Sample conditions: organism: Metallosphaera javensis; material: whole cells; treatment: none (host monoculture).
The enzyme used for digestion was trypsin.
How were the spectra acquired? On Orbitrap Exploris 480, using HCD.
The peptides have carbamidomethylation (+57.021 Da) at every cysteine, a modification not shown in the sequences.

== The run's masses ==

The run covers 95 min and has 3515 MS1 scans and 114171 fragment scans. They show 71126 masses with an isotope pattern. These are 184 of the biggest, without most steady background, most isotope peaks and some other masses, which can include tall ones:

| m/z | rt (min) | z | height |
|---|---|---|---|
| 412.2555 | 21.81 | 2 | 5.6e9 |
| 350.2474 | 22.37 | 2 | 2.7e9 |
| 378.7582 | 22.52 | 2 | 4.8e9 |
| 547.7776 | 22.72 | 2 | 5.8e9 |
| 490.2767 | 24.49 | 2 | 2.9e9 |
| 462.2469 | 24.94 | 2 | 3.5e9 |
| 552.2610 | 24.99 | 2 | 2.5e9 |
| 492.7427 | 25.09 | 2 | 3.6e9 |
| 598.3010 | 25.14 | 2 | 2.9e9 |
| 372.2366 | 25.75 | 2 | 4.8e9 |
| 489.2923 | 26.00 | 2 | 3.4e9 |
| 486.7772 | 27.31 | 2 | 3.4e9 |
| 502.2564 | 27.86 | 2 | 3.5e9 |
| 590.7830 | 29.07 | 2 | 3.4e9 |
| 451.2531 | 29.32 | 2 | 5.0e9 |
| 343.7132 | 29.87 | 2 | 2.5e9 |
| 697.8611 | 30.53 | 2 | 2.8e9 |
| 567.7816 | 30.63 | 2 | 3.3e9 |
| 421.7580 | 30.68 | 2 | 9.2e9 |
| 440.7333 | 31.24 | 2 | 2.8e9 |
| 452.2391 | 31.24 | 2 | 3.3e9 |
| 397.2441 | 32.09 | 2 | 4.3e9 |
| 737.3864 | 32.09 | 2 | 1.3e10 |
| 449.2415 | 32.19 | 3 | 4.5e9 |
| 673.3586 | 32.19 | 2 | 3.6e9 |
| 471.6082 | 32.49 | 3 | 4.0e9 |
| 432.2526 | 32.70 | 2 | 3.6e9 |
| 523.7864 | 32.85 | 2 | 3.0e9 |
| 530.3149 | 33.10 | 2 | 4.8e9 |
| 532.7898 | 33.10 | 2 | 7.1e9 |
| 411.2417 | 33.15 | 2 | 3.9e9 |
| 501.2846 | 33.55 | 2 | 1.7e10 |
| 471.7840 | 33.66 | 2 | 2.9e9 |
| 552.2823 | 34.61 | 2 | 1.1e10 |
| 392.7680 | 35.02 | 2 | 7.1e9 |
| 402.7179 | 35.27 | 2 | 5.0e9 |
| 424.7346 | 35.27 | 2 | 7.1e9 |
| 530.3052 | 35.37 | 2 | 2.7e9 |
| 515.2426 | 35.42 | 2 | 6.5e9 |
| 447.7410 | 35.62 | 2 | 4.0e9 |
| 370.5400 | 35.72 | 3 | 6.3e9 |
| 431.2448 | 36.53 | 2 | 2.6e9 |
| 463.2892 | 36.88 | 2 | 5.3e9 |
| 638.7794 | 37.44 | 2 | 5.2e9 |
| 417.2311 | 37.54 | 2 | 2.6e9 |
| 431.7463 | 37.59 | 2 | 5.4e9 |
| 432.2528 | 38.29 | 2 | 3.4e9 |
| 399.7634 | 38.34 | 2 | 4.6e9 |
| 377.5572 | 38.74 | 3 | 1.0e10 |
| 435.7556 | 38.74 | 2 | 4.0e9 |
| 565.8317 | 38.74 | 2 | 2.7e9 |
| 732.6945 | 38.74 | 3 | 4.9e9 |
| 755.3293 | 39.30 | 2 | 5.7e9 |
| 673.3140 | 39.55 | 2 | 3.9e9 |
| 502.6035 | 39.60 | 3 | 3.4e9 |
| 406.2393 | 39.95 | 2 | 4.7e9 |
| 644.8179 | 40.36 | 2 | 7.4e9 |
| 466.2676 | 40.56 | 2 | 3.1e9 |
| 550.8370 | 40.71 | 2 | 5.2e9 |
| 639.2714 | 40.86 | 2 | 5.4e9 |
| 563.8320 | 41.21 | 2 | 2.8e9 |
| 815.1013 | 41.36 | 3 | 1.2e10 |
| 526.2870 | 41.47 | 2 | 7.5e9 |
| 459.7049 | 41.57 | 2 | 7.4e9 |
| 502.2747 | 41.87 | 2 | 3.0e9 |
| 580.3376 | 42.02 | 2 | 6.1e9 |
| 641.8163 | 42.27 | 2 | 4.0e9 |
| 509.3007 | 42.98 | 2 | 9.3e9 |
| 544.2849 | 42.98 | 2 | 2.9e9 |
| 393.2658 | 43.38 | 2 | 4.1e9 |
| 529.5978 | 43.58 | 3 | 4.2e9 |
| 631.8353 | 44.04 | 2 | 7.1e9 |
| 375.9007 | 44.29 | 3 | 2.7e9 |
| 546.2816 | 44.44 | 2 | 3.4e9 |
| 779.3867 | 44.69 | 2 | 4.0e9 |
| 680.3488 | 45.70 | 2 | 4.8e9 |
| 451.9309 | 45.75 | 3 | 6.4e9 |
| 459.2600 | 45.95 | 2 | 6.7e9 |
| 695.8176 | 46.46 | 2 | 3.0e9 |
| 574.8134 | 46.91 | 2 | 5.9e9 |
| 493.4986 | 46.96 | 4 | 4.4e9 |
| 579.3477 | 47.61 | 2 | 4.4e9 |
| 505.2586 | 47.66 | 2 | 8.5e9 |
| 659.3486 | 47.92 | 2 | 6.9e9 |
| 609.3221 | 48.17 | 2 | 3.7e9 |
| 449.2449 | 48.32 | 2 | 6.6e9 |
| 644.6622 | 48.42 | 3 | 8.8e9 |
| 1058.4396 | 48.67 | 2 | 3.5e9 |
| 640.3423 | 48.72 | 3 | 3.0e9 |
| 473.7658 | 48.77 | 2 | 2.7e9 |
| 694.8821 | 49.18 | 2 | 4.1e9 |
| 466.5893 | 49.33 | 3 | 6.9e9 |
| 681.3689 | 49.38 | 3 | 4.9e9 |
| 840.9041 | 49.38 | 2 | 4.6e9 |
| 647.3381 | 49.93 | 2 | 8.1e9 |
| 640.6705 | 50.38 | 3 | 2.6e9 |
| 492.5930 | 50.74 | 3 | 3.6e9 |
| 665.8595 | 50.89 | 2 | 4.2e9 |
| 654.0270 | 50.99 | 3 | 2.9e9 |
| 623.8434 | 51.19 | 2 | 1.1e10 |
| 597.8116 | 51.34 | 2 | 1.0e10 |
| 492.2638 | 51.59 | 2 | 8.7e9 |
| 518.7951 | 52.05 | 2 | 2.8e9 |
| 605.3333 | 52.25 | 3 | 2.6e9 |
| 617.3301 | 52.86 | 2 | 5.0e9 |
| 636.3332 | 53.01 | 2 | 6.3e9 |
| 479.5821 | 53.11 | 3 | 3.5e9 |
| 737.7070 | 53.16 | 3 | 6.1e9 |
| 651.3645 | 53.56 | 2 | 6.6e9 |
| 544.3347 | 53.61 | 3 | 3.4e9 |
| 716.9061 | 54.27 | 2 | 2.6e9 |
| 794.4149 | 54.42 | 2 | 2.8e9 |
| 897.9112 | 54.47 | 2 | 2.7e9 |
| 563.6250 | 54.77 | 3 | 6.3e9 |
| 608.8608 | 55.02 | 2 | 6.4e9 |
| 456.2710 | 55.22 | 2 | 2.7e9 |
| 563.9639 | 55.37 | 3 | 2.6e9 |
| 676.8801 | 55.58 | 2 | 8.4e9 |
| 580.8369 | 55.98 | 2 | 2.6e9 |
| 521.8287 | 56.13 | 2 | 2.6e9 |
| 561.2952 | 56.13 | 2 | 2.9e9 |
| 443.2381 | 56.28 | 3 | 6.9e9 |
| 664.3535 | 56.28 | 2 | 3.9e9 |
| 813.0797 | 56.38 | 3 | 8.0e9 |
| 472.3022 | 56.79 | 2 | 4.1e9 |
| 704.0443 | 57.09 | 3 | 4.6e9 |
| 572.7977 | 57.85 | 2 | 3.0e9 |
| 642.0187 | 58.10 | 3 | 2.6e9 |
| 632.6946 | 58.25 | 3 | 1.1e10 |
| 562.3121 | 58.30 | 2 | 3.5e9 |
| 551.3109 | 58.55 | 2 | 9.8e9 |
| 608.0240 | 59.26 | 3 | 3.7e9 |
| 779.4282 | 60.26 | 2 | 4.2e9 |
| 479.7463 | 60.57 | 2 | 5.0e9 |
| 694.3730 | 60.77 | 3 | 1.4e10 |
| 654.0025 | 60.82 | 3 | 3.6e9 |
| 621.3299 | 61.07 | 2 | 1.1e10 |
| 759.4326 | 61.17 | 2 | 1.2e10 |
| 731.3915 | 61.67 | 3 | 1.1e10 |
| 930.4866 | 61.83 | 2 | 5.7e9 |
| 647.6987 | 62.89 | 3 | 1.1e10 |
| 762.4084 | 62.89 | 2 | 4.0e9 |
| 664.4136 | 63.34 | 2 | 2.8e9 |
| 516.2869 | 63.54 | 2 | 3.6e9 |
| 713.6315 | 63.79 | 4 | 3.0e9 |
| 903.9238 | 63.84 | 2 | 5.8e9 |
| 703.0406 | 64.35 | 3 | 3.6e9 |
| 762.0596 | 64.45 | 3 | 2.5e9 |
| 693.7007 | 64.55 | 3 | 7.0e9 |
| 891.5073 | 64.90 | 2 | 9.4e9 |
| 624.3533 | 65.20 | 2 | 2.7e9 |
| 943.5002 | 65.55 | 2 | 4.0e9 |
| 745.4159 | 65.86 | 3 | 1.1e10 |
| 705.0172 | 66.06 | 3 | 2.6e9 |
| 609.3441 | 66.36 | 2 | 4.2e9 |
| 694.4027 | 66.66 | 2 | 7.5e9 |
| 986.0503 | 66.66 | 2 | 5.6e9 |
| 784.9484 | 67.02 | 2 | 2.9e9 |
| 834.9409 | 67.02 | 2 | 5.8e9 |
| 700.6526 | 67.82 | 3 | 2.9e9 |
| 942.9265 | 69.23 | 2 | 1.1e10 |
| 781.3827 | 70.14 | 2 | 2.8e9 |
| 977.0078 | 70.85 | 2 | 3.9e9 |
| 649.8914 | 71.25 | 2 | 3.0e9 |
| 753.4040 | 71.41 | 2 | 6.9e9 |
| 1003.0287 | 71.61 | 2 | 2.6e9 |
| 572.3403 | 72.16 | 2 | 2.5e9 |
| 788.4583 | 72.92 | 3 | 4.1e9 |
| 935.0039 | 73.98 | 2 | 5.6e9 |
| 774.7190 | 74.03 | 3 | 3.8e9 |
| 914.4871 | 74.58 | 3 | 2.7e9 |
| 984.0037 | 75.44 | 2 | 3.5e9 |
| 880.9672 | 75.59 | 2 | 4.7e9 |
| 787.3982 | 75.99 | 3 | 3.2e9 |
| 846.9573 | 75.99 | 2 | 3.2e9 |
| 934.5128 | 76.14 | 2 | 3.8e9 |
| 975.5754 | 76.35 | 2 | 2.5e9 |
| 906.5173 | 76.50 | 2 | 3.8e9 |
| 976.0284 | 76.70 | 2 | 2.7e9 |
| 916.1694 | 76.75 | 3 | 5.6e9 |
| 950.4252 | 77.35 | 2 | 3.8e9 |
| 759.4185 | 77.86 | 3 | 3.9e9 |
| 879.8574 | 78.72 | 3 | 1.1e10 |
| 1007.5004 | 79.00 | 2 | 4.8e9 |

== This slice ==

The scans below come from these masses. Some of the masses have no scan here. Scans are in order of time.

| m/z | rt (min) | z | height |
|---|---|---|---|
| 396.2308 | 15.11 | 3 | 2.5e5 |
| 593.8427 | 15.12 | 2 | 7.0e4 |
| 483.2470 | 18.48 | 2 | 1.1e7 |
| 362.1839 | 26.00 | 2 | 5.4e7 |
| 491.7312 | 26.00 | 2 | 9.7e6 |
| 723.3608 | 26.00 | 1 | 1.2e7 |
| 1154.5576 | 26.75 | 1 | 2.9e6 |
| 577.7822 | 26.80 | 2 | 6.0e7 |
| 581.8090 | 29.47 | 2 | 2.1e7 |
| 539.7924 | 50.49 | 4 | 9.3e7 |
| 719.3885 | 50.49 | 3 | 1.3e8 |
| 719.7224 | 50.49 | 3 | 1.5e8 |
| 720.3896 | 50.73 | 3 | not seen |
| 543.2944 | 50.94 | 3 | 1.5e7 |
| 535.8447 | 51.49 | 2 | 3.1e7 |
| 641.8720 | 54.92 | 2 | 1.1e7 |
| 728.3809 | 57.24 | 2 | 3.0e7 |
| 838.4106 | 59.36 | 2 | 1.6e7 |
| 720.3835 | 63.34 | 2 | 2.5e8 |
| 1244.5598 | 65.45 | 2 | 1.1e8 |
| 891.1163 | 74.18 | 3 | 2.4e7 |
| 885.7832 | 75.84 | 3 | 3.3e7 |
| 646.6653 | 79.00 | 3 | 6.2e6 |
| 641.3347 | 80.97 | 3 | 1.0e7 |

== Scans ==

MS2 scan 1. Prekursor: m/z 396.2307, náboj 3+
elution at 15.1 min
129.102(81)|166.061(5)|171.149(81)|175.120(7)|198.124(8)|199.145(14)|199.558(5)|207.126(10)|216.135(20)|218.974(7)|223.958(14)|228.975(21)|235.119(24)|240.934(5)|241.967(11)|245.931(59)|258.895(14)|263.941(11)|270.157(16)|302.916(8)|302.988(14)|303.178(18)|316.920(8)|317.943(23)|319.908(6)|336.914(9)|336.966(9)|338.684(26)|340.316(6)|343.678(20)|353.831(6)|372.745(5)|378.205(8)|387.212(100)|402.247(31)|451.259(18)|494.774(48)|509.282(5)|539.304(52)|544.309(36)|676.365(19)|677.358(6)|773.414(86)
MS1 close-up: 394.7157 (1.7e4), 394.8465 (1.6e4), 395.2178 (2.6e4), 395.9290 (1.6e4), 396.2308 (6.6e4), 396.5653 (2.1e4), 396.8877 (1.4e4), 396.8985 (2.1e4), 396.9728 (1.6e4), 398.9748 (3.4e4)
Interpreted peaks: 387.212 [y7++], 773.414 [y7], 171.149 [a2], 539.304 [y5], 494.774 [y9++], 544.309 [y10++], 402.247 [y4], 338.684 [y6++], 235.119 [PH internal], 216.135 [SK internal], 676.365 [y6], 451.259 [y8++], 303.178 [y3], 270.157 [y5++], 199.145 [b2], 207.126 [PH-CO internal], 198.124 [SK-H2O internal], 175.120 [y1]
Proposed sequence: VVSKPHHVGAR
Probability: 99%

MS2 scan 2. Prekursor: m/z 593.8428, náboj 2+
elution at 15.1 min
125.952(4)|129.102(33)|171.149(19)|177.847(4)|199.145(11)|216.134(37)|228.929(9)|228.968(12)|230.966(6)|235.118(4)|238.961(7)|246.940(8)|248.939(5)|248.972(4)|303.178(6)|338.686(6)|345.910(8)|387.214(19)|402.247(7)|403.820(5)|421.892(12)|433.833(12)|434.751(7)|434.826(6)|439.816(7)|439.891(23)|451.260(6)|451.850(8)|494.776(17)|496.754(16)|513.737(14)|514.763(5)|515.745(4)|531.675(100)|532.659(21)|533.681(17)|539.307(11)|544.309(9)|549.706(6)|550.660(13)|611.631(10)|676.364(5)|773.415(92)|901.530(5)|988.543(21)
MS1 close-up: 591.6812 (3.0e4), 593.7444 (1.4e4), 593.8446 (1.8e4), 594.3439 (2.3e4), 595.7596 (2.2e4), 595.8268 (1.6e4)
Same neutral mass as scan 1, at another charge and at about the same time. The peaks in common include that scan's y5, y6, y6++, y7, y7++, y8++, y9++ and y10++.
Interpreted peaks: 773.415 [y7], 988.543 [y9], 387.214 [y7++], 171.149 [a2], 494.776 [y9++], 199.145 [b2], 539.307 [y5], 544.309 [y10++], 402.247 [y4], 303.178 [y3], 451.260 [y8++], 338.686 [y6++], 676.364 [y6]
Proposed sequence: VVSKPHHVGAR
Probability: 99%

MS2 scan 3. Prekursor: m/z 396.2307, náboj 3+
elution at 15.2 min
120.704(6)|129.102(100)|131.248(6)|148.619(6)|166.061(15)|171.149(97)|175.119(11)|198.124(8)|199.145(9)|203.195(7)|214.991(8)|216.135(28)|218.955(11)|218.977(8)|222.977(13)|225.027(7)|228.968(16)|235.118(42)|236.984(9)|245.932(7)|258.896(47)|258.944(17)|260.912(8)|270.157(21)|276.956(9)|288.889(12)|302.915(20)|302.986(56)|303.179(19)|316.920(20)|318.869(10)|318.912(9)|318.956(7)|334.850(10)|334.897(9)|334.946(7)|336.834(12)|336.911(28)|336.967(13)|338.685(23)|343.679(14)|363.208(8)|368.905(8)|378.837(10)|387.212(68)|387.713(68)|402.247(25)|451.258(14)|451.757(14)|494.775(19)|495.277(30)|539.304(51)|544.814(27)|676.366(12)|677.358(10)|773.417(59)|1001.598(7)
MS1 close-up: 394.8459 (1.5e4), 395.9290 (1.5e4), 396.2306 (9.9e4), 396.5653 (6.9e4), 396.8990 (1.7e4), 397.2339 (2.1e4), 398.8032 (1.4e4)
The same precursor as scan 1 and at about the same time. The peaks in common include scan 1's y5, y5++, y6, y6++, y7, y7++, y8++ and y9++.
Interpreted peaks: 171.149 [a2], 387.713 [y7++ 13C], 387.212 [y7++], 773.417 [y7], 539.304 [y5], 402.247 [y4], 338.685 [y6++], 270.157 [y5++], 494.775 [y9++], 303.179 [y3], 451.757 [y8++ 13C], 451.258 [y8++], 676.366 [y6], 175.119 [y1], 199.145 [b2], 363.208 [y10+++]
Proposed sequence: VVSKPHHVGAR
Probability: 99%

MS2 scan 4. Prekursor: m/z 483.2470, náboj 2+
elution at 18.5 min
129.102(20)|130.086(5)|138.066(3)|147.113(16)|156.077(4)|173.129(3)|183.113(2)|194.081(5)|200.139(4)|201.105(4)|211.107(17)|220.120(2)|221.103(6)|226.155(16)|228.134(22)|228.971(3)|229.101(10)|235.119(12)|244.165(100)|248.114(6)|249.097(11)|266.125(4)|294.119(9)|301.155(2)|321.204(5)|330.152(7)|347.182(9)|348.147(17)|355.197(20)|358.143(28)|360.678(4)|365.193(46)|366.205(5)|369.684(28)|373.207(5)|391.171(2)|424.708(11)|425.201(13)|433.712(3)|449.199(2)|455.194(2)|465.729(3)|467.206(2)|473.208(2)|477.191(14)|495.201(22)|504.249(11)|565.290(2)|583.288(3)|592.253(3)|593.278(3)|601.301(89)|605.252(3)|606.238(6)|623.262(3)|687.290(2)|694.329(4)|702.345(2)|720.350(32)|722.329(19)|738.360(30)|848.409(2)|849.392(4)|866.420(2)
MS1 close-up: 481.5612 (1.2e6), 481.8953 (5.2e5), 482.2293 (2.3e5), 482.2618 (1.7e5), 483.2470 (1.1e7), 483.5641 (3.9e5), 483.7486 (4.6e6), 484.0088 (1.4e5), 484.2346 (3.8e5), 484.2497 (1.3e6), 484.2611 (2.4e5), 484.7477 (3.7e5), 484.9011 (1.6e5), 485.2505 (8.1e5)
Interpreted peaks: 244.165 [y2], 601.301 [y5], 365.193 [b3], 720.350 [y6-H2O], 738.360 [y6], 369.684 [y6++], 358.143 [PME internal], 495.201 [HPME internal], 228.134 [b2], 355.197 [y3-H2O], 129.102 [y1-H2O], 722.329 [b6], 211.107 [b2-NH3], 147.113 [y1], 226.155 [y2-H2O], 425.201 [y7-NH3++], 235.119 [HP internal], 424.708 [y7-H2O++], 504.249 [y4], 229.101 [PM internal], 347.182 [b3-H2O], 373.207 [y3], 130.086 [y1-NH3], 360.678 [y6-H2O++], 201.105 [PM-CO internal], 266.125 [QH internal], 200.139 [a2], 694.329 [a6], 849.392 [y7-NH3], 583.288 [y5-H2O], 433.712 [y7++], 301.155 [y5++], 866.420 [y7], 848.409 [y7-H2O], 455.194 [PMEP internal]
Proposed sequence: VQHPMEPK
Probability: 99%

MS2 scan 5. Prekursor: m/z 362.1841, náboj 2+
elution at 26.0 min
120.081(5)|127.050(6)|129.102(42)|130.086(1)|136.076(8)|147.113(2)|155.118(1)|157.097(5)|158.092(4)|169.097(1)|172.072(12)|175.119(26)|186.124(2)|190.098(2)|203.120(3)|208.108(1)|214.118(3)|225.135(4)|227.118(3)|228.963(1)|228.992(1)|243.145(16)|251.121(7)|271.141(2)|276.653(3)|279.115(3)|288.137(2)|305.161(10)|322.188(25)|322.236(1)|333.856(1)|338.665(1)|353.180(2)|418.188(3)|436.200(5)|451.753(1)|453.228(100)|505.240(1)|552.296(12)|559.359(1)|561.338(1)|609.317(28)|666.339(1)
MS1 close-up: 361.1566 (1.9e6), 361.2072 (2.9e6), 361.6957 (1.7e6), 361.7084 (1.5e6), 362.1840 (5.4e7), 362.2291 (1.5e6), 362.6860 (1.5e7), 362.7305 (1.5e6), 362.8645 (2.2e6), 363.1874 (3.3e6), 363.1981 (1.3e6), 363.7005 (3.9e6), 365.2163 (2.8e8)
Interpreted peaks: 453.228 [y3], 129.102 [GV-CO internal], 609.317 [y5], 175.119 [y1], 322.188 [y2], 243.145 [a4], 552.296 [y4], 172.072 [b3], 305.161 [y5++], 251.121 [MF-CO internal], 157.097 [GV internal], 436.200 [y3-NH3], 120.081 [immonium F], 158.092 [y1-NH3], 279.115 [MF internal], 276.653 [y4++], 214.118 [GGV internal], 271.141 [b4], 288.137 [GVM internal], 353.180 [parent-H2O++], 666.339 [y6]
Proposed sequence: GGGVMFR
Probability: 99%

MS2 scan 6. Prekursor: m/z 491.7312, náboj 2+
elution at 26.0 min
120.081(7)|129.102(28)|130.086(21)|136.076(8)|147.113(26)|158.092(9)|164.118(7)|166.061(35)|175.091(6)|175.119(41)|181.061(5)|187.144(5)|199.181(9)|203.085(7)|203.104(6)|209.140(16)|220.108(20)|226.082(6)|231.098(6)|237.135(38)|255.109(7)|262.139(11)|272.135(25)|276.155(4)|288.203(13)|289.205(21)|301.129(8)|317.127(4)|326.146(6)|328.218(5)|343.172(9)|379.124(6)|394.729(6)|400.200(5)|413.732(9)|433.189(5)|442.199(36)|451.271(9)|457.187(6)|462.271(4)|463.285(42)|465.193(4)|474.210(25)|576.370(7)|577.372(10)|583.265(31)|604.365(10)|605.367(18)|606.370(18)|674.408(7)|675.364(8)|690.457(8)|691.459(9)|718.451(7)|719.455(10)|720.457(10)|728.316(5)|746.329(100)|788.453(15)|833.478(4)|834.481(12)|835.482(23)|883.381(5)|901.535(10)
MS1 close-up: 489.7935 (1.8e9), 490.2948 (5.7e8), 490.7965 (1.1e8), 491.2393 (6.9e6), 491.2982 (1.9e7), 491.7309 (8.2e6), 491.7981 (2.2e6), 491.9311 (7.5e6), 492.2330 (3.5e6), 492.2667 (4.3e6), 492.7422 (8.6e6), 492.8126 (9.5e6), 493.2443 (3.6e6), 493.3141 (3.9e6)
Interpreted peaks: 746.329 [y5], 175.119 [y1], 237.135 [b2], 442.199 [y6++], 583.265 [y4], 209.140 [a2], 158.092 [y1-NH3], 136.076 [immonium Y], 120.081 [immonium F], 883.381 [y6], 433.189 [y6-H2O++], 728.316 [y5-H2O], 400.200 [b3], 465.193 [y3-NH3]
Proposed sequence: VHYTCFR
Probability: 95%

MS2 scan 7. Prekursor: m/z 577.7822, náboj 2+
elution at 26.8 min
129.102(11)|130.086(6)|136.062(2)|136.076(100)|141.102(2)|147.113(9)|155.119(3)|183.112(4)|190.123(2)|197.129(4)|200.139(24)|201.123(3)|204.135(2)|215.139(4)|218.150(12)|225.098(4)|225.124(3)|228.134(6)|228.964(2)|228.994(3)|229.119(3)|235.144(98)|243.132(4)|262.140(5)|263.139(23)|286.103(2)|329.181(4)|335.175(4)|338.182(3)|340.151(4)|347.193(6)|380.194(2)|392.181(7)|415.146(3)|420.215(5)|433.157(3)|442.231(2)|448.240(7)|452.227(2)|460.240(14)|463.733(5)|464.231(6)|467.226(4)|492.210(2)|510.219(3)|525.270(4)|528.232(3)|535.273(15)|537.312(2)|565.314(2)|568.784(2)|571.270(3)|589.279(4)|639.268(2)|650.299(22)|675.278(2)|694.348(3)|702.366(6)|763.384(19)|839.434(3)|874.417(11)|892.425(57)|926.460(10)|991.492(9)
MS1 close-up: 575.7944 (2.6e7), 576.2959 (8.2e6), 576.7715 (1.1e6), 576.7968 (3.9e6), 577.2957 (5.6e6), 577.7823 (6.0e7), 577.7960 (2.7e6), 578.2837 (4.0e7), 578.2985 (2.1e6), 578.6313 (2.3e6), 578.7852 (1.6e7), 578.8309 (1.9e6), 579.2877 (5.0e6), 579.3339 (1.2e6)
Interpreted peaks: 136.076 [immonium Y], 235.144 [a2], 892.425 [y8], 200.139 [y2-H2O], 263.139 [b2], 650.299 [y6], 763.384 [y7], 535.273 [y5], 218.150 [y2], 874.417 [y8-H2O], 129.102 [y1-H2O], 991.492 [y9], 147.113 [y1], 392.181 [b3], 448.240 [y4], 347.193 [y3], 130.086 [y1-NH3], 215.139 [EI-CO internal], 329.181 [y3-H2O], 243.132 [EI internal], 229.119 [VE internal], 433.157 [DSTE internal], 225.124 [EI-H2O internal], 201.123 [y2-NH3]
Proposed sequence: YVEIDSTEAK
Probability: 99%

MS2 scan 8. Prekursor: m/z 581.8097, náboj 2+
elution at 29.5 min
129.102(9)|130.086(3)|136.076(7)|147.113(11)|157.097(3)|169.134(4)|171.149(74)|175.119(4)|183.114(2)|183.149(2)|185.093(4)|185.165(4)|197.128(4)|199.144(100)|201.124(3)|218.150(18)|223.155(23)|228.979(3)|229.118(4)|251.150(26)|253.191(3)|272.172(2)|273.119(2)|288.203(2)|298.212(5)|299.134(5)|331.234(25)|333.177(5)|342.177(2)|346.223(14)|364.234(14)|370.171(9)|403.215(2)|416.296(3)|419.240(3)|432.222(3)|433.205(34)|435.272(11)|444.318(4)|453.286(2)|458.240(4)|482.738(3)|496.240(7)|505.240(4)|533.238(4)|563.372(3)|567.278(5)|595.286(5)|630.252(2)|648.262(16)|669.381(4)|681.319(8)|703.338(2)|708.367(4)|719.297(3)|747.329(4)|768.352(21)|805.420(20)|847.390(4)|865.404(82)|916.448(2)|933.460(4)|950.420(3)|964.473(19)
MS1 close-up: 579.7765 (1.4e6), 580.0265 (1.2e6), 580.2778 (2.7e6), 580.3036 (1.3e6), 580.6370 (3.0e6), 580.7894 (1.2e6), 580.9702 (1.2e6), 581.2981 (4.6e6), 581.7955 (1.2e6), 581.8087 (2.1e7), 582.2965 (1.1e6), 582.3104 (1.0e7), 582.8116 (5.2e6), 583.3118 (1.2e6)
Interpreted peaks: 199.144 [b2], 865.404 [y8], 171.149 [a2], 433.205 [y8++], 768.352 [y7], 964.473 [y9], 218.150 [y2], 648.262 [PSNAYD internal], 147.113 [y1], 129.102 [y1-H2O], 370.171 [PSNA internal], 681.319 [y6], 136.076 [immonium Y], 496.240 [y4], 298.212 [b3], 333.177 [y3], 567.278 [y5], 299.134 [PSN internal], 533.238 [PSNAY internal], 847.390 [y8-H2O], 169.134 [VP-CO internal], 185.093 [PS internal], 197.128 [VP internal], 130.086 [y1-NH3], 157.097 [PS-CO internal], 201.124 [y2-NH3], 482.738 [y9++], 273.119 [SNA internal]
Proposed sequence: VVVPSNAYDAK
Probability: 99%

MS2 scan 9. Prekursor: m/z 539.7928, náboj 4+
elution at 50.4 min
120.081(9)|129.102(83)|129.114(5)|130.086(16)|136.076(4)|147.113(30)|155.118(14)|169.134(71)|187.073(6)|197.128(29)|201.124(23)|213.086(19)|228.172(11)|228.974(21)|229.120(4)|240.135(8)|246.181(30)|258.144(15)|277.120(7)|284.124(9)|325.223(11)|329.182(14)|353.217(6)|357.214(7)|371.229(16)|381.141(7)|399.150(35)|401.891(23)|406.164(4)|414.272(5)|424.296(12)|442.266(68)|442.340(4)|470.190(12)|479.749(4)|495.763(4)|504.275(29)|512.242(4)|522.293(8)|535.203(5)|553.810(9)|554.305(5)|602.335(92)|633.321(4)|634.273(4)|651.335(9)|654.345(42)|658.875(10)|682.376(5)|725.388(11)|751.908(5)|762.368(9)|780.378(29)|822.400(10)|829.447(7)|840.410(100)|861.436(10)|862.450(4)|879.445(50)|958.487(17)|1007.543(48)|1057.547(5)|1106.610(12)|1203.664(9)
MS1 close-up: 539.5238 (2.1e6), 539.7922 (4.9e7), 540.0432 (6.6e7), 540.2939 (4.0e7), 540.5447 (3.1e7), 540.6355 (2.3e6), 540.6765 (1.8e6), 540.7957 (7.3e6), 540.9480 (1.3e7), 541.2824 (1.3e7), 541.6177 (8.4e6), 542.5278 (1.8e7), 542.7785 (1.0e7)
Interpreted peaks: 840.410 [b8], 602.335 [y10++], 129.102 [y1-H2O], 169.134 [PV-CO internal], 442.266 [b4], 879.445 [y7], 1007.543 [y8], 654.345 [b6], 399.150 [PDAD internal], 246.181 [y2], 147.113 [y1], 504.275 [y8++], 197.128 [PV internal], 780.378 [y6], 201.124 [DI-CO internal], 401.891 [y10+++], 213.086 [PD internal], 130.086 [y1-NH3], 371.229 [b3], 258.144 [b2], 1106.610 [y9], 228.172 [y2-H2O], 325.223 [PVK internal], 725.388 [b7], 658.875 [y11++], 822.400 [b8-H2O], 861.436 [y7-H2O], 1203.664 [y10], 553.810 [y9++], 120.081 [immonium F], 284.124 [APD internal], 651.335 [y5], 762.368 [y6-H2O], 522.293 [y4], 240.135 [b2-H2O], 277.120 [EF internal], 357.214 [y3-H2O], 187.073 [DA internal], 353.217 [b3-H2O], 414.272 [a4], 682.376 [PVKVEE internal], 751.908 [y13++], 535.203 [EEFE internal], 495.763 [y8-NH3++], 229.120 [DI internal], 633.321 [y5-H2O], 406.164 [EEF internal]
Proposed sequence: KEIAPDADIPVKVEEFEVK
Probability: 99%

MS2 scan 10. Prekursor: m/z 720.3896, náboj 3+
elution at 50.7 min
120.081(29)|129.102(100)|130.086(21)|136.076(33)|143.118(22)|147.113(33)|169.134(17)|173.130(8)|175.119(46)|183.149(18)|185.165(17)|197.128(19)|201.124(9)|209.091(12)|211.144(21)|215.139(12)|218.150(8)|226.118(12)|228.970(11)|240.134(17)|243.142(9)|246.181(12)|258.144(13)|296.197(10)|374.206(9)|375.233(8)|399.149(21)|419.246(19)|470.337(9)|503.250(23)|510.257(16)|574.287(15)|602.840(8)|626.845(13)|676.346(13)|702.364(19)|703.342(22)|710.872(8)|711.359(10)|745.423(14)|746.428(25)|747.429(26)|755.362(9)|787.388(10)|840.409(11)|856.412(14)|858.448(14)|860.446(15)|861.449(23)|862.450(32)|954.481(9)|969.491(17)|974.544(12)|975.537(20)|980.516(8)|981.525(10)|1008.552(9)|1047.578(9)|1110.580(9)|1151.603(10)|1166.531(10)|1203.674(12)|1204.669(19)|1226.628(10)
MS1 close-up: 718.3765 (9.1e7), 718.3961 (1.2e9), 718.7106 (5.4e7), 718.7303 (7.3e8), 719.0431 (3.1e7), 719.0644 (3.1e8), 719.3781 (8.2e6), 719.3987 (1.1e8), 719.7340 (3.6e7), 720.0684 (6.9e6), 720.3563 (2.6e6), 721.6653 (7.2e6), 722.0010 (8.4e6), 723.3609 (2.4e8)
Interpreted peaks: 129.102 [y1-H2O], 147.113 [y1], 120.081 [immonium F], 130.086 [y1-NH3], 240.134 [b2-H2O], 258.144 [b2], 246.181 [y2], 840.409 [b8]
Proposed sequence: KEIAPDADIPVKVEEFEVK picked at isotope +3
Probability: 80%

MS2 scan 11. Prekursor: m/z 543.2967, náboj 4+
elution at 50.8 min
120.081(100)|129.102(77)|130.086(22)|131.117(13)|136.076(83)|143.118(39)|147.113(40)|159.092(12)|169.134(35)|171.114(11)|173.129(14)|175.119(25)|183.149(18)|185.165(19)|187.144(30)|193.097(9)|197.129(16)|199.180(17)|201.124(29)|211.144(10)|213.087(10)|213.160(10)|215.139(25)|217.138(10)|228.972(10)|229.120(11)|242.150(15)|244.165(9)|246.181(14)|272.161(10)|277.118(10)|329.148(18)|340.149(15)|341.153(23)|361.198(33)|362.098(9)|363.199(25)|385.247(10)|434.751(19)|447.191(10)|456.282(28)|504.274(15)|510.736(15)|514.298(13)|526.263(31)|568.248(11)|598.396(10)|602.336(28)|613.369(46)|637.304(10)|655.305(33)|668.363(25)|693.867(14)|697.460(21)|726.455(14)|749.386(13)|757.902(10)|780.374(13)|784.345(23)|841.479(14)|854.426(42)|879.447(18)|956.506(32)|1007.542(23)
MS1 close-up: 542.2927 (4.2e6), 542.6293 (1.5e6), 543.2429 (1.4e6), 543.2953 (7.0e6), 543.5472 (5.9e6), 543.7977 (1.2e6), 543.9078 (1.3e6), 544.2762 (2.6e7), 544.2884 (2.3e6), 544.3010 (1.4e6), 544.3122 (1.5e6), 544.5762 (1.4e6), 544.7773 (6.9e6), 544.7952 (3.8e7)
Against scan 9, the neutral mass is about 14.02 Da heavier. The peaks in common include that scan's y1, y2, y6, y7, y8, y8++ and y10++. Shifted by that mass: that scan's b2 to 272.161, b3 to 385.247, b4 to 456.282, b6 to 668.363, b8 to 854.426.
Interpreted peaks: 120.081 [immonium F], 129.102 [y1-H2O], 854.426 [b8], 147.113 [y1], 361.198 [b7-H2O++], 456.282 [b4], 602.336 [y10++], 668.363 [b6], 1007.542 [y8], 130.086 [y1-NH3], 879.447 [y7], 504.274 [y8++], 246.181 [y2], 780.374 [y6], 272.161 [b2], 385.247 [b3], 244.165 [a2]
Proposed sequence: K(+14.02)EIAPDADIPVKVEEFEVK
Probability: 85%

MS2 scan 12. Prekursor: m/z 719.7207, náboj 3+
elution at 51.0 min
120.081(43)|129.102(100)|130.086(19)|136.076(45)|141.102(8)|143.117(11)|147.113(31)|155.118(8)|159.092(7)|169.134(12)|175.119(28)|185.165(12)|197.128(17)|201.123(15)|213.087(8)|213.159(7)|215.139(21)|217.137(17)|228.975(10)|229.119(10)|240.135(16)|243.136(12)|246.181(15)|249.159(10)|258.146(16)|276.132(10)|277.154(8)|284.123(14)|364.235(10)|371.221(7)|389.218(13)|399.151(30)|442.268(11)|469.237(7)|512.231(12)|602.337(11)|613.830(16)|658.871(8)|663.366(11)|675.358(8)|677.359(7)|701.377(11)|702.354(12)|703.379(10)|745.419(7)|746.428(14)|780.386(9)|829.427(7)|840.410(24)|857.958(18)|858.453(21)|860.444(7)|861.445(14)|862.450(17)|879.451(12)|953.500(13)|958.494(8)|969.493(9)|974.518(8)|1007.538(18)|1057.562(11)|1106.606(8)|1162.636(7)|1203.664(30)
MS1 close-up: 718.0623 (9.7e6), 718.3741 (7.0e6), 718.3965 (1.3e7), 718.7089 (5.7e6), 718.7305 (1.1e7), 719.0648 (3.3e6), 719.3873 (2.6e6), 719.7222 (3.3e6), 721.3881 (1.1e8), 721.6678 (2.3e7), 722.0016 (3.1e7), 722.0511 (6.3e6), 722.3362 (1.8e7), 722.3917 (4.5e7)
Interpreted peaks: 129.102 [y1-H2O], 120.081 [immonium F], 147.113 [y1], 399.151 [PDAD internal], 1203.664 [y10], 840.410 [b8], 858.453 [y15++ 13C], 130.086 [y1-NH3], 1007.538 [y8], 857.958 [y15++], 862.450 [y7-H2O 13C], 240.135 [b2-H2O], 258.146 [b2], 246.181 [y2], 861.445 [y7-H2O], 284.123 [APD internal], 953.500 [b9], 879.451 [y7], 602.337 [y10++], 442.268 [b4], 780.386 [y6], 658.871 [y11++], 1106.606 [y9]
Proposed sequence: KEIAPDADIPVKVEEFEVK picked at isotope +1
Probability: 99%

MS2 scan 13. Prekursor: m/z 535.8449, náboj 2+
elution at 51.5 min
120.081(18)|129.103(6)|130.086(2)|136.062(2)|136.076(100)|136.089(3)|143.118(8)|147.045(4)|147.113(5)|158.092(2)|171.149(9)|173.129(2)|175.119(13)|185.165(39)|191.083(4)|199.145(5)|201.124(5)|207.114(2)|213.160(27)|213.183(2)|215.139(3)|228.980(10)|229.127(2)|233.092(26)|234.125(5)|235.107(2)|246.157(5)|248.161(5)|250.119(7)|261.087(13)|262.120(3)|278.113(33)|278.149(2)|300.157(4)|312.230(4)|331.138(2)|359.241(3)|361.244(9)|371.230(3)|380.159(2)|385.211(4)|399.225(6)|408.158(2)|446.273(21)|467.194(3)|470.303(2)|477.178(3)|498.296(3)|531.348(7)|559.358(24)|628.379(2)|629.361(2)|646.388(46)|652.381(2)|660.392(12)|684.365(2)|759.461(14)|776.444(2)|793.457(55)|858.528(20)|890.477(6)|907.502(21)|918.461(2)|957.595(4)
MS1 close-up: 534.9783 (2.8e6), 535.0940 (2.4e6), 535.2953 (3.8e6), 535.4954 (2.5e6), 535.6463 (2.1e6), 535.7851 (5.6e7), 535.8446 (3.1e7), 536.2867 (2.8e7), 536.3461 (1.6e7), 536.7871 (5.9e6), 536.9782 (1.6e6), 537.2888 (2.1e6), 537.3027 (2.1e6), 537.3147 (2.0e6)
Interpreted peaks: 185.165 [a2], 213.160 [b2], 858.528 [y8], 759.461 [y7], 660.392 [y6], 361.244 [y3], 531.348 [y5], 129.103 [y1-H2O], 399.225 [VEGI internal], 147.113 [y1], 248.161 [y2], 300.157 [EGI internal], 385.211 [VVEG internal], 957.595 [y9], 312.230 [b3], 371.230 [y7-H2O++], 130.086 [y1-NH3]
Proposed sequence: IVVVEGILTK
Probability: 99%

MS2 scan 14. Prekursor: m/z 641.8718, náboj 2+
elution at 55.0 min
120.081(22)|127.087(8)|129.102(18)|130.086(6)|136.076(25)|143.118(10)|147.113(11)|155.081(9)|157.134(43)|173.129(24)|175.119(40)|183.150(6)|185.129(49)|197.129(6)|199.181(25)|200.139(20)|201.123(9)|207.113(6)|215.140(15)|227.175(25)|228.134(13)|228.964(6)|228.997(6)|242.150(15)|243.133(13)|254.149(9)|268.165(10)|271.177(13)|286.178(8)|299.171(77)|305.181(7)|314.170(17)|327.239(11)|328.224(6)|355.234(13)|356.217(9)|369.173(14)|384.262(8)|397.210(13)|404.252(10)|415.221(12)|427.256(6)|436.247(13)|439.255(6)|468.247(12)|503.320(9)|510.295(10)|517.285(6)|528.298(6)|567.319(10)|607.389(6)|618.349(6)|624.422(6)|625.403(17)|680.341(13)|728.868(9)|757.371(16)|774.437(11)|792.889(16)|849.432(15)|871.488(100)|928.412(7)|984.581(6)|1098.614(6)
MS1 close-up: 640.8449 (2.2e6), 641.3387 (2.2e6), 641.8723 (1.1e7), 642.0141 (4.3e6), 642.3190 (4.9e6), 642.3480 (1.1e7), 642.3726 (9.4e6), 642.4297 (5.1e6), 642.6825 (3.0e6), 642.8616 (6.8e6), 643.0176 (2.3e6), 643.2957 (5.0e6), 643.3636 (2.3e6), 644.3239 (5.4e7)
Interpreted peaks: 871.488 [y9], 299.171 [b3], 185.129 [b2], 157.134 [a2], 200.139 [y2-H2O], 129.102 [y1-H2O], 314.170 [VDV internal], 271.177 [a3], 436.247 [y9++], 468.247 [PGVDV internal], 774.437 [y8], 147.113 [y1], 567.319 [PGVDVV internal], 268.165 [LPG internal], 404.252 [y4], 503.320 [y5], 201.123 [y2-NH3], 254.149 [PGV internal], 286.178 [VVS internal], 305.181 [y3], 1098.614 [y11], 618.349 [y6], 130.086 [y1-NH3], 984.581 [y10]
Proposed sequence: ALNLPGVDVVSAK
Probability: 99%

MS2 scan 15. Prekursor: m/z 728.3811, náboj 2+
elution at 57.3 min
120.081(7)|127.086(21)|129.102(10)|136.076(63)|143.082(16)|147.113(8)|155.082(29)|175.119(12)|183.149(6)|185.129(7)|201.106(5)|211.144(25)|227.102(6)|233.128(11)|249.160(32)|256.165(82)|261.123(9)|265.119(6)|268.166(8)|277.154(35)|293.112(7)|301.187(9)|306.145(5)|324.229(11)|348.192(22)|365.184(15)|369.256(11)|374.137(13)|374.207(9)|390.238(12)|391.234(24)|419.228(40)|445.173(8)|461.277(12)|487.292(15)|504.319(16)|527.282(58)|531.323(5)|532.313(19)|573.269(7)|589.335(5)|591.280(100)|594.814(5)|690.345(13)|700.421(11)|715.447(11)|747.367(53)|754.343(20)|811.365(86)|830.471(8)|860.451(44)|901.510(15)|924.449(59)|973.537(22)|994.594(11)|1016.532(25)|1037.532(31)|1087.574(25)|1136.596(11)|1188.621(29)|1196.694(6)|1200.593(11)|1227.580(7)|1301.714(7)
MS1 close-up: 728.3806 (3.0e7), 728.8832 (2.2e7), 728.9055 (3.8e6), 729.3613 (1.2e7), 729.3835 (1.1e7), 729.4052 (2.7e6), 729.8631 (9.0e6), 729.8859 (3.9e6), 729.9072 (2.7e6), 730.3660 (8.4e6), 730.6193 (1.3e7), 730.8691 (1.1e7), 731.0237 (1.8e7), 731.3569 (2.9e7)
Interpreted peaks: 591.280 [y5], 811.365 [y7], 256.165 [b3], 136.076 [immonium Y], 924.449 [y8], 527.282 [y5-CH4SO], 747.367 [y7-CH4SO], 860.451 [y8-CH4SO], 419.228 [b4], 277.154 [LY internal], 249.160 [LY-CO internal], 1037.532 [y9], 391.234 [a4], 348.192 [ALY internal], 973.537 [y9-CH4SO], 754.343 [y6], 532.313 [b5], 504.319 [a5], 143.082 [b2], 365.184 [y3], 690.345 [y6-CH4SO], 374.137 [PEM(+15.99) internal], 461.277 [ALYL internal], 390.238 [LYL internal], 1136.596 [y10-CH4SO], 233.128 [YP-CO internal], 1200.593 [y10], 129.102 [y1-H2O], 301.187 [y3-CH4SO], 261.123 [YP internal], 445.173 [PEM(+15.99)A internal], 147.113 [y1], 573.269 [y5-H2O], 185.129 [AL internal], 227.102 [PE internal]
Proposed sequence: AALYLLGYPEM(+15.99)AK
Probability: 99%

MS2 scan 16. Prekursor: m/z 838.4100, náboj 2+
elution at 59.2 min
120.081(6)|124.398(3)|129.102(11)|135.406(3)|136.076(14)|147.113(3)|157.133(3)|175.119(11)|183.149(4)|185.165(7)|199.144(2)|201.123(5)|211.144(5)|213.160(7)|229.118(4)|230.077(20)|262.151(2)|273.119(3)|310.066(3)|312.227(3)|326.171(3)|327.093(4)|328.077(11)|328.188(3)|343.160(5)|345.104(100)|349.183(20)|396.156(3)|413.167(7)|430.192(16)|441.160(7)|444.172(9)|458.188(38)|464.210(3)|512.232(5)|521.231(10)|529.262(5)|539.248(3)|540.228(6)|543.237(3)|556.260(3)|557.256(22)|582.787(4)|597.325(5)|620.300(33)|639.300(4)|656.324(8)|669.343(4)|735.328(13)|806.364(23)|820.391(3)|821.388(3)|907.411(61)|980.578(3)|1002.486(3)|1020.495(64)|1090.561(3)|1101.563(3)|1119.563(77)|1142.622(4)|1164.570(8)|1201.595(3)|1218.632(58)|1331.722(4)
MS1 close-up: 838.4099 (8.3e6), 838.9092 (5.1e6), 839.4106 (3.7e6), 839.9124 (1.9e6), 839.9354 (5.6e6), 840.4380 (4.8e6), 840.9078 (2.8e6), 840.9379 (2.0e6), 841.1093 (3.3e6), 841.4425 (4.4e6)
Interpreted peaks: 345.104 [b3], 1119.563 [y11], 1020.495 [y10], 907.411 [y9], 1218.632 [y12], 458.188 [b4], 620.300 [y6], 806.364 [y8], 557.256 [b5], 349.183 [y3], 230.077 [b2], 430.192 [a4], 735.328 [y7], 175.119 [y1], 328.077 [b3-NH3], 521.231 [y5], 656.324 [b6], 213.160 [IV internal], 185.165 [IV-CO internal], 441.160 [b4-NH3], 540.228 [b5-NH3], 201.123 [DI-CO internal], 343.160 [NDI internal], 529.262 [a5], 327.093 [b3-H2O], 1331.722 [y13], 229.118 [DI internal], 639.300 [b6-NH3], 328.188 [DIV internal], 464.210 [y4], 1002.486 [y10-H2O], 1101.563 [y11-H2O], 539.248 [b5-H2O], 312.227 [IVV internal], 1201.595 [y12-NH3], 199.144 [VV internal], 262.151 [y2]
Proposed sequence: DNDIVVITADVGDSSR
Probability: 99%

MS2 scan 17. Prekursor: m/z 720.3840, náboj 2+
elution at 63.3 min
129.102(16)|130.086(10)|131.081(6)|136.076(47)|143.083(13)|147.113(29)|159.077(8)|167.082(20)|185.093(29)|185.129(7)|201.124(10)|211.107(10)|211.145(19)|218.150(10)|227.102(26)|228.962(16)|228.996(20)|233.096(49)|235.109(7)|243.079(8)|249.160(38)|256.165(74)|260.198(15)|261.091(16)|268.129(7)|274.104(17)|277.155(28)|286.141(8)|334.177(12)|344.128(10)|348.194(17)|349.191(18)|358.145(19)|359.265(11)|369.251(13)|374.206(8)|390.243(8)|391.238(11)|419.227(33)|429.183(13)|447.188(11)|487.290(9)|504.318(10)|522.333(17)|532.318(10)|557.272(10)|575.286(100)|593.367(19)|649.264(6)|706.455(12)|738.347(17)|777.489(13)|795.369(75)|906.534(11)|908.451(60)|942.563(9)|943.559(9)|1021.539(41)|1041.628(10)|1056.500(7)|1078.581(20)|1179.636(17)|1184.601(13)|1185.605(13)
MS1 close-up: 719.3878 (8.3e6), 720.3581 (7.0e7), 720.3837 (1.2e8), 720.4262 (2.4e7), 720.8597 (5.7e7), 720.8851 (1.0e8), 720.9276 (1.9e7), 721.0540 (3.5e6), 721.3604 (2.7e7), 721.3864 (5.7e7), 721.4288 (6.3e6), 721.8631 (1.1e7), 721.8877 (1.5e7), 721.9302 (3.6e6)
Against scan 15, the neutral mass is about 15.99 Da lighter. The peaks in common include scan 15's b2, b3, b4, b5 and y1. Shifted by that mass: scan 15's y3 to 349.191, y5 to 575.286, y6 to 738.347, y7 to 795.369, y8 to 908.451.
Interpreted peaks: 575.286 [y5], 795.369 [y7], 256.165 [b3], 908.451 [y8], 136.076 [immonium Y], 1021.539 [y9], 249.160 [LY-CO internal], 419.227 [b4], 147.113 [y1], 277.155 [LY internal], 227.102 [PE internal], 358.145 [PEM internal], 349.191 [y3], 348.194 [ALY internal], 738.347 [y6], 129.102 [y1-H2O], 1185.605 [y10 13C], 429.183 [PEMA internal], 1184.601 [y10], 143.083 [b2], 334.177 [LGY internal], 447.188 [GYPE internal], 130.086 [y1-NH3], 557.272 [y5-H2O], 201.124 [y2-NH3], 218.150 [y2], 532.318 [b5], 504.318 [a5], 185.129 [AL internal]
Proposed sequence: AALYLLGYPEMAK
Probability: 99%
Probable co-eluting peptide: EMTGDEALAYVLK [z=2] - 260.198 [y2], 261.091 [b2], 359.265 [y3], 593.367 [y5], 777.489 [y7], 906.534 [y8], 1078.581 [y10]

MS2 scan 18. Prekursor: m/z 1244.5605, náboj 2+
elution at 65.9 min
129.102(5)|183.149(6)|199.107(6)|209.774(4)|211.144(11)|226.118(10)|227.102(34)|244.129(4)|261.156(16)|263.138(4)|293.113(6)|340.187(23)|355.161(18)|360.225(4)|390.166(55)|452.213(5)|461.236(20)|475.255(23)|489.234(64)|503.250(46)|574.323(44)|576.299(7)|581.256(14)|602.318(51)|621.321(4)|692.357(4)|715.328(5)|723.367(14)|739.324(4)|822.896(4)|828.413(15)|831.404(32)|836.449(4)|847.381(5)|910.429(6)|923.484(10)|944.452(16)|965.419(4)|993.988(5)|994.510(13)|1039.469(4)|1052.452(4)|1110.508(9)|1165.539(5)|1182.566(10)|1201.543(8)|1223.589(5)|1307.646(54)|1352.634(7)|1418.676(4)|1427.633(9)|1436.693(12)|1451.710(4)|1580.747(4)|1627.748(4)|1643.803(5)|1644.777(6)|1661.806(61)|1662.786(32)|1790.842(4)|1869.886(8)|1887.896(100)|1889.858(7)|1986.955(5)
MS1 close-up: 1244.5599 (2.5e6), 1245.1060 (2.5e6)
Interpreted peaks: -
Proposed sequence: no peptide assigned

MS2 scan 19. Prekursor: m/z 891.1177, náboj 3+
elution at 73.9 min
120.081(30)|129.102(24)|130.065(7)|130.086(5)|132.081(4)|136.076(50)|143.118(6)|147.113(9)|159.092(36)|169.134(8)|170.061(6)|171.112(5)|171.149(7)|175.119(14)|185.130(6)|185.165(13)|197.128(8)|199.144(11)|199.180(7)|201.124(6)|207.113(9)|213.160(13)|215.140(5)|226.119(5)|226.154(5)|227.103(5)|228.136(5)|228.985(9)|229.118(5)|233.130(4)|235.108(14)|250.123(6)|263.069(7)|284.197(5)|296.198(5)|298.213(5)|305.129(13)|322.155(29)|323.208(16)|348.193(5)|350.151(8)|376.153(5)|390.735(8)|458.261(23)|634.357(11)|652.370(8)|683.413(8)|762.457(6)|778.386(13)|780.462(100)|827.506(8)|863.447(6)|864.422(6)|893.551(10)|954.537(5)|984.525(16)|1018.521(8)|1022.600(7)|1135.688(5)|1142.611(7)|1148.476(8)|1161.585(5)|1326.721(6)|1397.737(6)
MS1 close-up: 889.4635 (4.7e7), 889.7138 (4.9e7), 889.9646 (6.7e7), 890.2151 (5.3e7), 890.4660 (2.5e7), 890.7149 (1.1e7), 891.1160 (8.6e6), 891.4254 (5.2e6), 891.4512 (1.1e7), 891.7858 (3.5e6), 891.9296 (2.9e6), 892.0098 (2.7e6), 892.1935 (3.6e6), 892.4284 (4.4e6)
Interpreted peaks: 780.462 [y7], 136.076 [immonium Y], 159.092 [immonium W], 322.155 [a2], 129.102 [y1-H2O], 458.261 [y4], 323.208 [PPK internal], 634.357 [PPKPVD internal], 893.551 [y8], 147.113 [y1], 390.735 [y7++], 350.151 [b2], 683.413 [y6], 169.134 [PV-CO internal], 197.128 [PV internal], 263.069 [DM(+15.99) internal], 201.124 [LD-CO internal], 1397.737 [y12], 185.130 [AL internal], 762.457 [y7-H2O], 215.140 [TL internal], 376.153 [LDM(+15.99) internal], 226.154 [PK internal], 130.086 [y1-NH3], 229.118 [LD internal]
Proposed sequence: WYNGPTLEEALDM(+15.99)LEIPPKPVDK
Probability: 90%

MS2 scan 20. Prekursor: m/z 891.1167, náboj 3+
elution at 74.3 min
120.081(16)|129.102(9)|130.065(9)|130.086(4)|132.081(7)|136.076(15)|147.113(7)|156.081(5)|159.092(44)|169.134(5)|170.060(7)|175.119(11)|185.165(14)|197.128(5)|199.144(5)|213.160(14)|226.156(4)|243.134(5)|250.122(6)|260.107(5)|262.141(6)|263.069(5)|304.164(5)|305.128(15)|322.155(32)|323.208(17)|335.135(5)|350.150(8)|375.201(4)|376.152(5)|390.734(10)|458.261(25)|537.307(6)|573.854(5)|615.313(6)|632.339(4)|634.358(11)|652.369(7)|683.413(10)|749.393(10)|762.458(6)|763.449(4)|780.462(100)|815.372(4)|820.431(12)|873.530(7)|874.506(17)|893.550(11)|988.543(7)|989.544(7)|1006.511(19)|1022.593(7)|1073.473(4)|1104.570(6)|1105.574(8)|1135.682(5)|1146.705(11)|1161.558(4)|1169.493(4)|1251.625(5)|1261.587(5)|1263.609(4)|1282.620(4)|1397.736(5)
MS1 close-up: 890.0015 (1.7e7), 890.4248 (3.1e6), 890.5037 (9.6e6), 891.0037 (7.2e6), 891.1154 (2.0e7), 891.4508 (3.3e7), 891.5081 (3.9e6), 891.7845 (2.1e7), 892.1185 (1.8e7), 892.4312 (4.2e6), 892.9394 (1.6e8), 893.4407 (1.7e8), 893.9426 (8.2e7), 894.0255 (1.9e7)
The same precursor as scan 19 and at about the same time. The peaks in common include scan 19's b2, y1, y4, y6, y7, y7++, y8 and y12.
Interpreted peaks: 780.462 [y7], 159.092 [immonium W], 322.155 [a2], 458.261 [y4], 323.208 [PPK internal], 136.076 [immonium Y], 634.358 [PPKPVD internal], 893.550 [y8], 683.413 [y6], 390.734 [y7++], 129.102 [y1-H2O], 350.150 [b2], 1022.593 [y9], 147.113 [y1], 762.458 [y7-H2O], 537.307 [PKPVD internal], 262.141 [y2], 1104.570 [y20++], 263.069 [DM(+15.99) internal], 197.128 [PV internal], 1397.736 [y12], 376.152 [LDM(+15.99) internal], 335.135 [YNG internal], 169.134 [PV-CO internal], 243.134 [LE internal], 1135.682 [y10], 763.449 [y7-NH3], 226.156 [PK internal], 1073.473 [b9-NH3], 130.086 [y1-NH3], 815.372 [b7-NH3]
Proposed sequence: WYNGPTLEEALDM(+15.99)LEIPPKPVDK
Probability: 99%

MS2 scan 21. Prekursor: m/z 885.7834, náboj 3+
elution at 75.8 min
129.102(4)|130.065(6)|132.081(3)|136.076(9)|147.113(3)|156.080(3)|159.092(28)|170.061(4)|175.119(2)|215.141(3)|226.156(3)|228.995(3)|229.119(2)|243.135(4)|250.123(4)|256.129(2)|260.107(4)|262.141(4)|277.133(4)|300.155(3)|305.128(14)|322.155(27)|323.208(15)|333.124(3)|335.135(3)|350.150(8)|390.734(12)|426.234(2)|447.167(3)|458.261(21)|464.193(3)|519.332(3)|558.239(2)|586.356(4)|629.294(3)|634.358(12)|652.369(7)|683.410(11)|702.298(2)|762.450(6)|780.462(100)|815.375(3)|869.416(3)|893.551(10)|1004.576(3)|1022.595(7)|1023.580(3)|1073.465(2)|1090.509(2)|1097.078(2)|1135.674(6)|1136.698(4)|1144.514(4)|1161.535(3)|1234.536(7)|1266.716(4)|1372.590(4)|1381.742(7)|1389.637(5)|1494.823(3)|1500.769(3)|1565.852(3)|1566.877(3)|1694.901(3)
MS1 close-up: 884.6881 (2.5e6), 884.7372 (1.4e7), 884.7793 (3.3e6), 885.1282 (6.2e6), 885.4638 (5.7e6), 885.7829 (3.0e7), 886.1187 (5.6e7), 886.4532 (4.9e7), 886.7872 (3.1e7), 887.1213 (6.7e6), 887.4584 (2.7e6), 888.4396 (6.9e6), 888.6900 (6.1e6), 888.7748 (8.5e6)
Against scan 20, the neutral mass is about 16.00 Da lighter. The peaks in common include that scan's y2, y4, y6, y7, y7++, y8, y9 and y10. Moved by the same mass: scan 20's y12 to 1381.742.
Interpreted peaks: 780.462 [y7], 159.092 [immonium W], 322.155 [a2], 458.261 [y4], 323.208 [PPK internal], 634.358 [PPKPVD internal], 390.734 [y7++], 683.410 [y6], 893.551 [y8], 136.076 [immonium Y], 350.150 [b2], 1381.742 [y12], 1022.595 [y9], 1135.674 [y10], 762.450 [y7-H2O], 1389.637 [b12], 243.135 [LE internal], 129.102 [y1-H2O], 1266.716 [y11], 262.141 [y2], 586.356 [y5], 1565.852 [y14], 147.113 [y1], 1494.823 [y13], 464.193 [b3], 335.135 [YNG internal], 815.375 [b7-NH3], 1004.576 [y9-H2O], 519.332 [PPKPV internal], 226.156 [PK internal], 215.141 [TL internal], 300.155 [ALD internal], 1694.901 [y15], 1161.535 [b10], 447.167 [b3-NH3], 229.119 [LD internal], 1073.465 [b9-NH3], 702.298 [b6-NH3], 256.129 [GPT internal]
Proposed sequence: WYNGPTLEEALDMLEIPPKPVDK
Probability: 99%

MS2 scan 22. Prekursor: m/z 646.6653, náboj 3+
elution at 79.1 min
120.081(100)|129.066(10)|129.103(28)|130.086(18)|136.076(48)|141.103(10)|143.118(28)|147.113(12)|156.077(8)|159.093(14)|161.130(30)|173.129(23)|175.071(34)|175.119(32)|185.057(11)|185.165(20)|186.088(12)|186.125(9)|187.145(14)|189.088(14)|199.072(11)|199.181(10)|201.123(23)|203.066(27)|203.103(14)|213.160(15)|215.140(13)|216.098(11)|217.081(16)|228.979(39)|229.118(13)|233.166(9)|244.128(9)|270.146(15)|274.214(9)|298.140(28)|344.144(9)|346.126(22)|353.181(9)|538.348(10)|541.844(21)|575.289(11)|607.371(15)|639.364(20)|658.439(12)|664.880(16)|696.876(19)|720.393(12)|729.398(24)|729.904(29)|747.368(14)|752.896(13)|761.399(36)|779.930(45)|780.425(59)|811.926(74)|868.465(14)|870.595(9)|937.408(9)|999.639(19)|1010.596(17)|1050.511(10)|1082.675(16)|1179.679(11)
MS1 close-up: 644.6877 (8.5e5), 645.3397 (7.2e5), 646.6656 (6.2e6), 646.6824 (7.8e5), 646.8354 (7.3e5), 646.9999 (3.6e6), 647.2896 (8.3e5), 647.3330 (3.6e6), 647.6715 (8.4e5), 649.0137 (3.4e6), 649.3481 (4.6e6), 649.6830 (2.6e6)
Interpreted peaks: 811.926 [y13++], 761.399 [y12++], 175.071 [a2], 729.904 [y12-CH4SO++ 13C], 129.103 [y1-H2O], 298.140 [b3-H2O], 203.066 [b2], 729.398 [y12-CH4SO++], 346.126 [TED internal], 639.364 [y10++], 696.876 [y11++], 999.639 [y8], 130.086 [y1-NH3], 664.880 [y11-CH4SO++], 1082.675 [y9-CH4SO], 187.145 [y3++], 868.465 [y14++], 752.896 [y12-NH3++], 147.113 [y1], 658.439 [y5], 185.057 [b2-H2O], 870.595 [y7]
Proposed sequence: DSITEDMM(+15.99)EVIK(+14.02)E(+14.02)LIK
Probability: 35%
Alternatives: DSITEDM(+15.99)MEVIK(+14.02)E(+14.02)LIK (prob. 35%); DSITEDM(+15.99)MEVIK(+14.02)ELIK(+14.02) (prob. 5%)
The doubt is over which residue is modified.

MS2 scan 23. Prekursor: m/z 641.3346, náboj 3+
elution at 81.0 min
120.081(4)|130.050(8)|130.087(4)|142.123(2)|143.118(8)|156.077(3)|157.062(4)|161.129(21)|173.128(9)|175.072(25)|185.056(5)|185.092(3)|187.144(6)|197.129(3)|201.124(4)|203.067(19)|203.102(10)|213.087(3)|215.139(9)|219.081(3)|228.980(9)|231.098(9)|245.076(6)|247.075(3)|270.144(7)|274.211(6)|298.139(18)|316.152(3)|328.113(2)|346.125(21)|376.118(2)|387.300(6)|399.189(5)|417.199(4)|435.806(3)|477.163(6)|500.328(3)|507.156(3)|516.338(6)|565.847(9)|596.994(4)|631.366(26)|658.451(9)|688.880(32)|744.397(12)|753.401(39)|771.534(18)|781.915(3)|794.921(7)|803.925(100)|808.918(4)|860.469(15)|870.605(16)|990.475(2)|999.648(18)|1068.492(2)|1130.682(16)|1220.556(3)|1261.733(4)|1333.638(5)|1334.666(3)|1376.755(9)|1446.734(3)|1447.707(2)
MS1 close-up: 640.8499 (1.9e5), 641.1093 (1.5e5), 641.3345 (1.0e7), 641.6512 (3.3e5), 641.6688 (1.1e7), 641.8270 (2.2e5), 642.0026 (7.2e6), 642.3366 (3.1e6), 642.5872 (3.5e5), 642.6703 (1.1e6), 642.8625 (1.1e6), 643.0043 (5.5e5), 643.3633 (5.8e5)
Interpreted peaks: -
Proposed sequence: unknown

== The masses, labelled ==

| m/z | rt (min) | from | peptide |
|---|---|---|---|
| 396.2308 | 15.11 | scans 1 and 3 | VVSKPHHVGAR |
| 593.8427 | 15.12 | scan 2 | VVSKPHHVGAR |
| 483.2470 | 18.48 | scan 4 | VQHPMEPK |
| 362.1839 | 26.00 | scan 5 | GGGVMFR |
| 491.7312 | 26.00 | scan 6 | VHYTCFR |
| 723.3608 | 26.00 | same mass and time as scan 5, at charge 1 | GGGVMFR |
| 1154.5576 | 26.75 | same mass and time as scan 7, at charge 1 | YVEIDSTEAK |
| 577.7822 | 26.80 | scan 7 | YVEIDSTEAK |
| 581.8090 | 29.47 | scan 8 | VVVPSNAYDAK |
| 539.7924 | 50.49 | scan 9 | KEIAPDADIPVKVEEFEVK |
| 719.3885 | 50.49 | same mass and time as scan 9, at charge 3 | KEIAPDADIPVKVEEFEVK |
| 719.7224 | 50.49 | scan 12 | KEIAPDADIPVKVEEFEVK picked at isotope +1 |
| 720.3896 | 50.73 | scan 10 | KEIAPDADIPVKVEEFEVK picked at isotope +3 (uncertain) |
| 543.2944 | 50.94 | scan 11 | K(+14.02)EIAPDADIPVKVEEFEVK |
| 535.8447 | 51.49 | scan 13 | IVVVEGILTK |
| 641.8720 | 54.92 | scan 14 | ALNLPGVDVVSAK |
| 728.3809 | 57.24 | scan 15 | AALYLLGYPEM(+15.99)AK |
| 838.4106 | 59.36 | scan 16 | DNDIVVITADVGDSSR |
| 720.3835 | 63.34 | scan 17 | AALYLLGYPEMAK |
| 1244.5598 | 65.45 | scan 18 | not assigned |
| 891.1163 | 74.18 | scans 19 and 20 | WYNGPTLEEALDM(+15.99)LEIPPKPVDK |
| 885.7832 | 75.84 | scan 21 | WYNGPTLEEALDMLEIPPKPVDK |
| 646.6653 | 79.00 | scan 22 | DSITEDMM(+15.99)EVIK(+14.02)E(+14.02)LIK (only a guess) |
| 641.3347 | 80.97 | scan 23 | not assigned |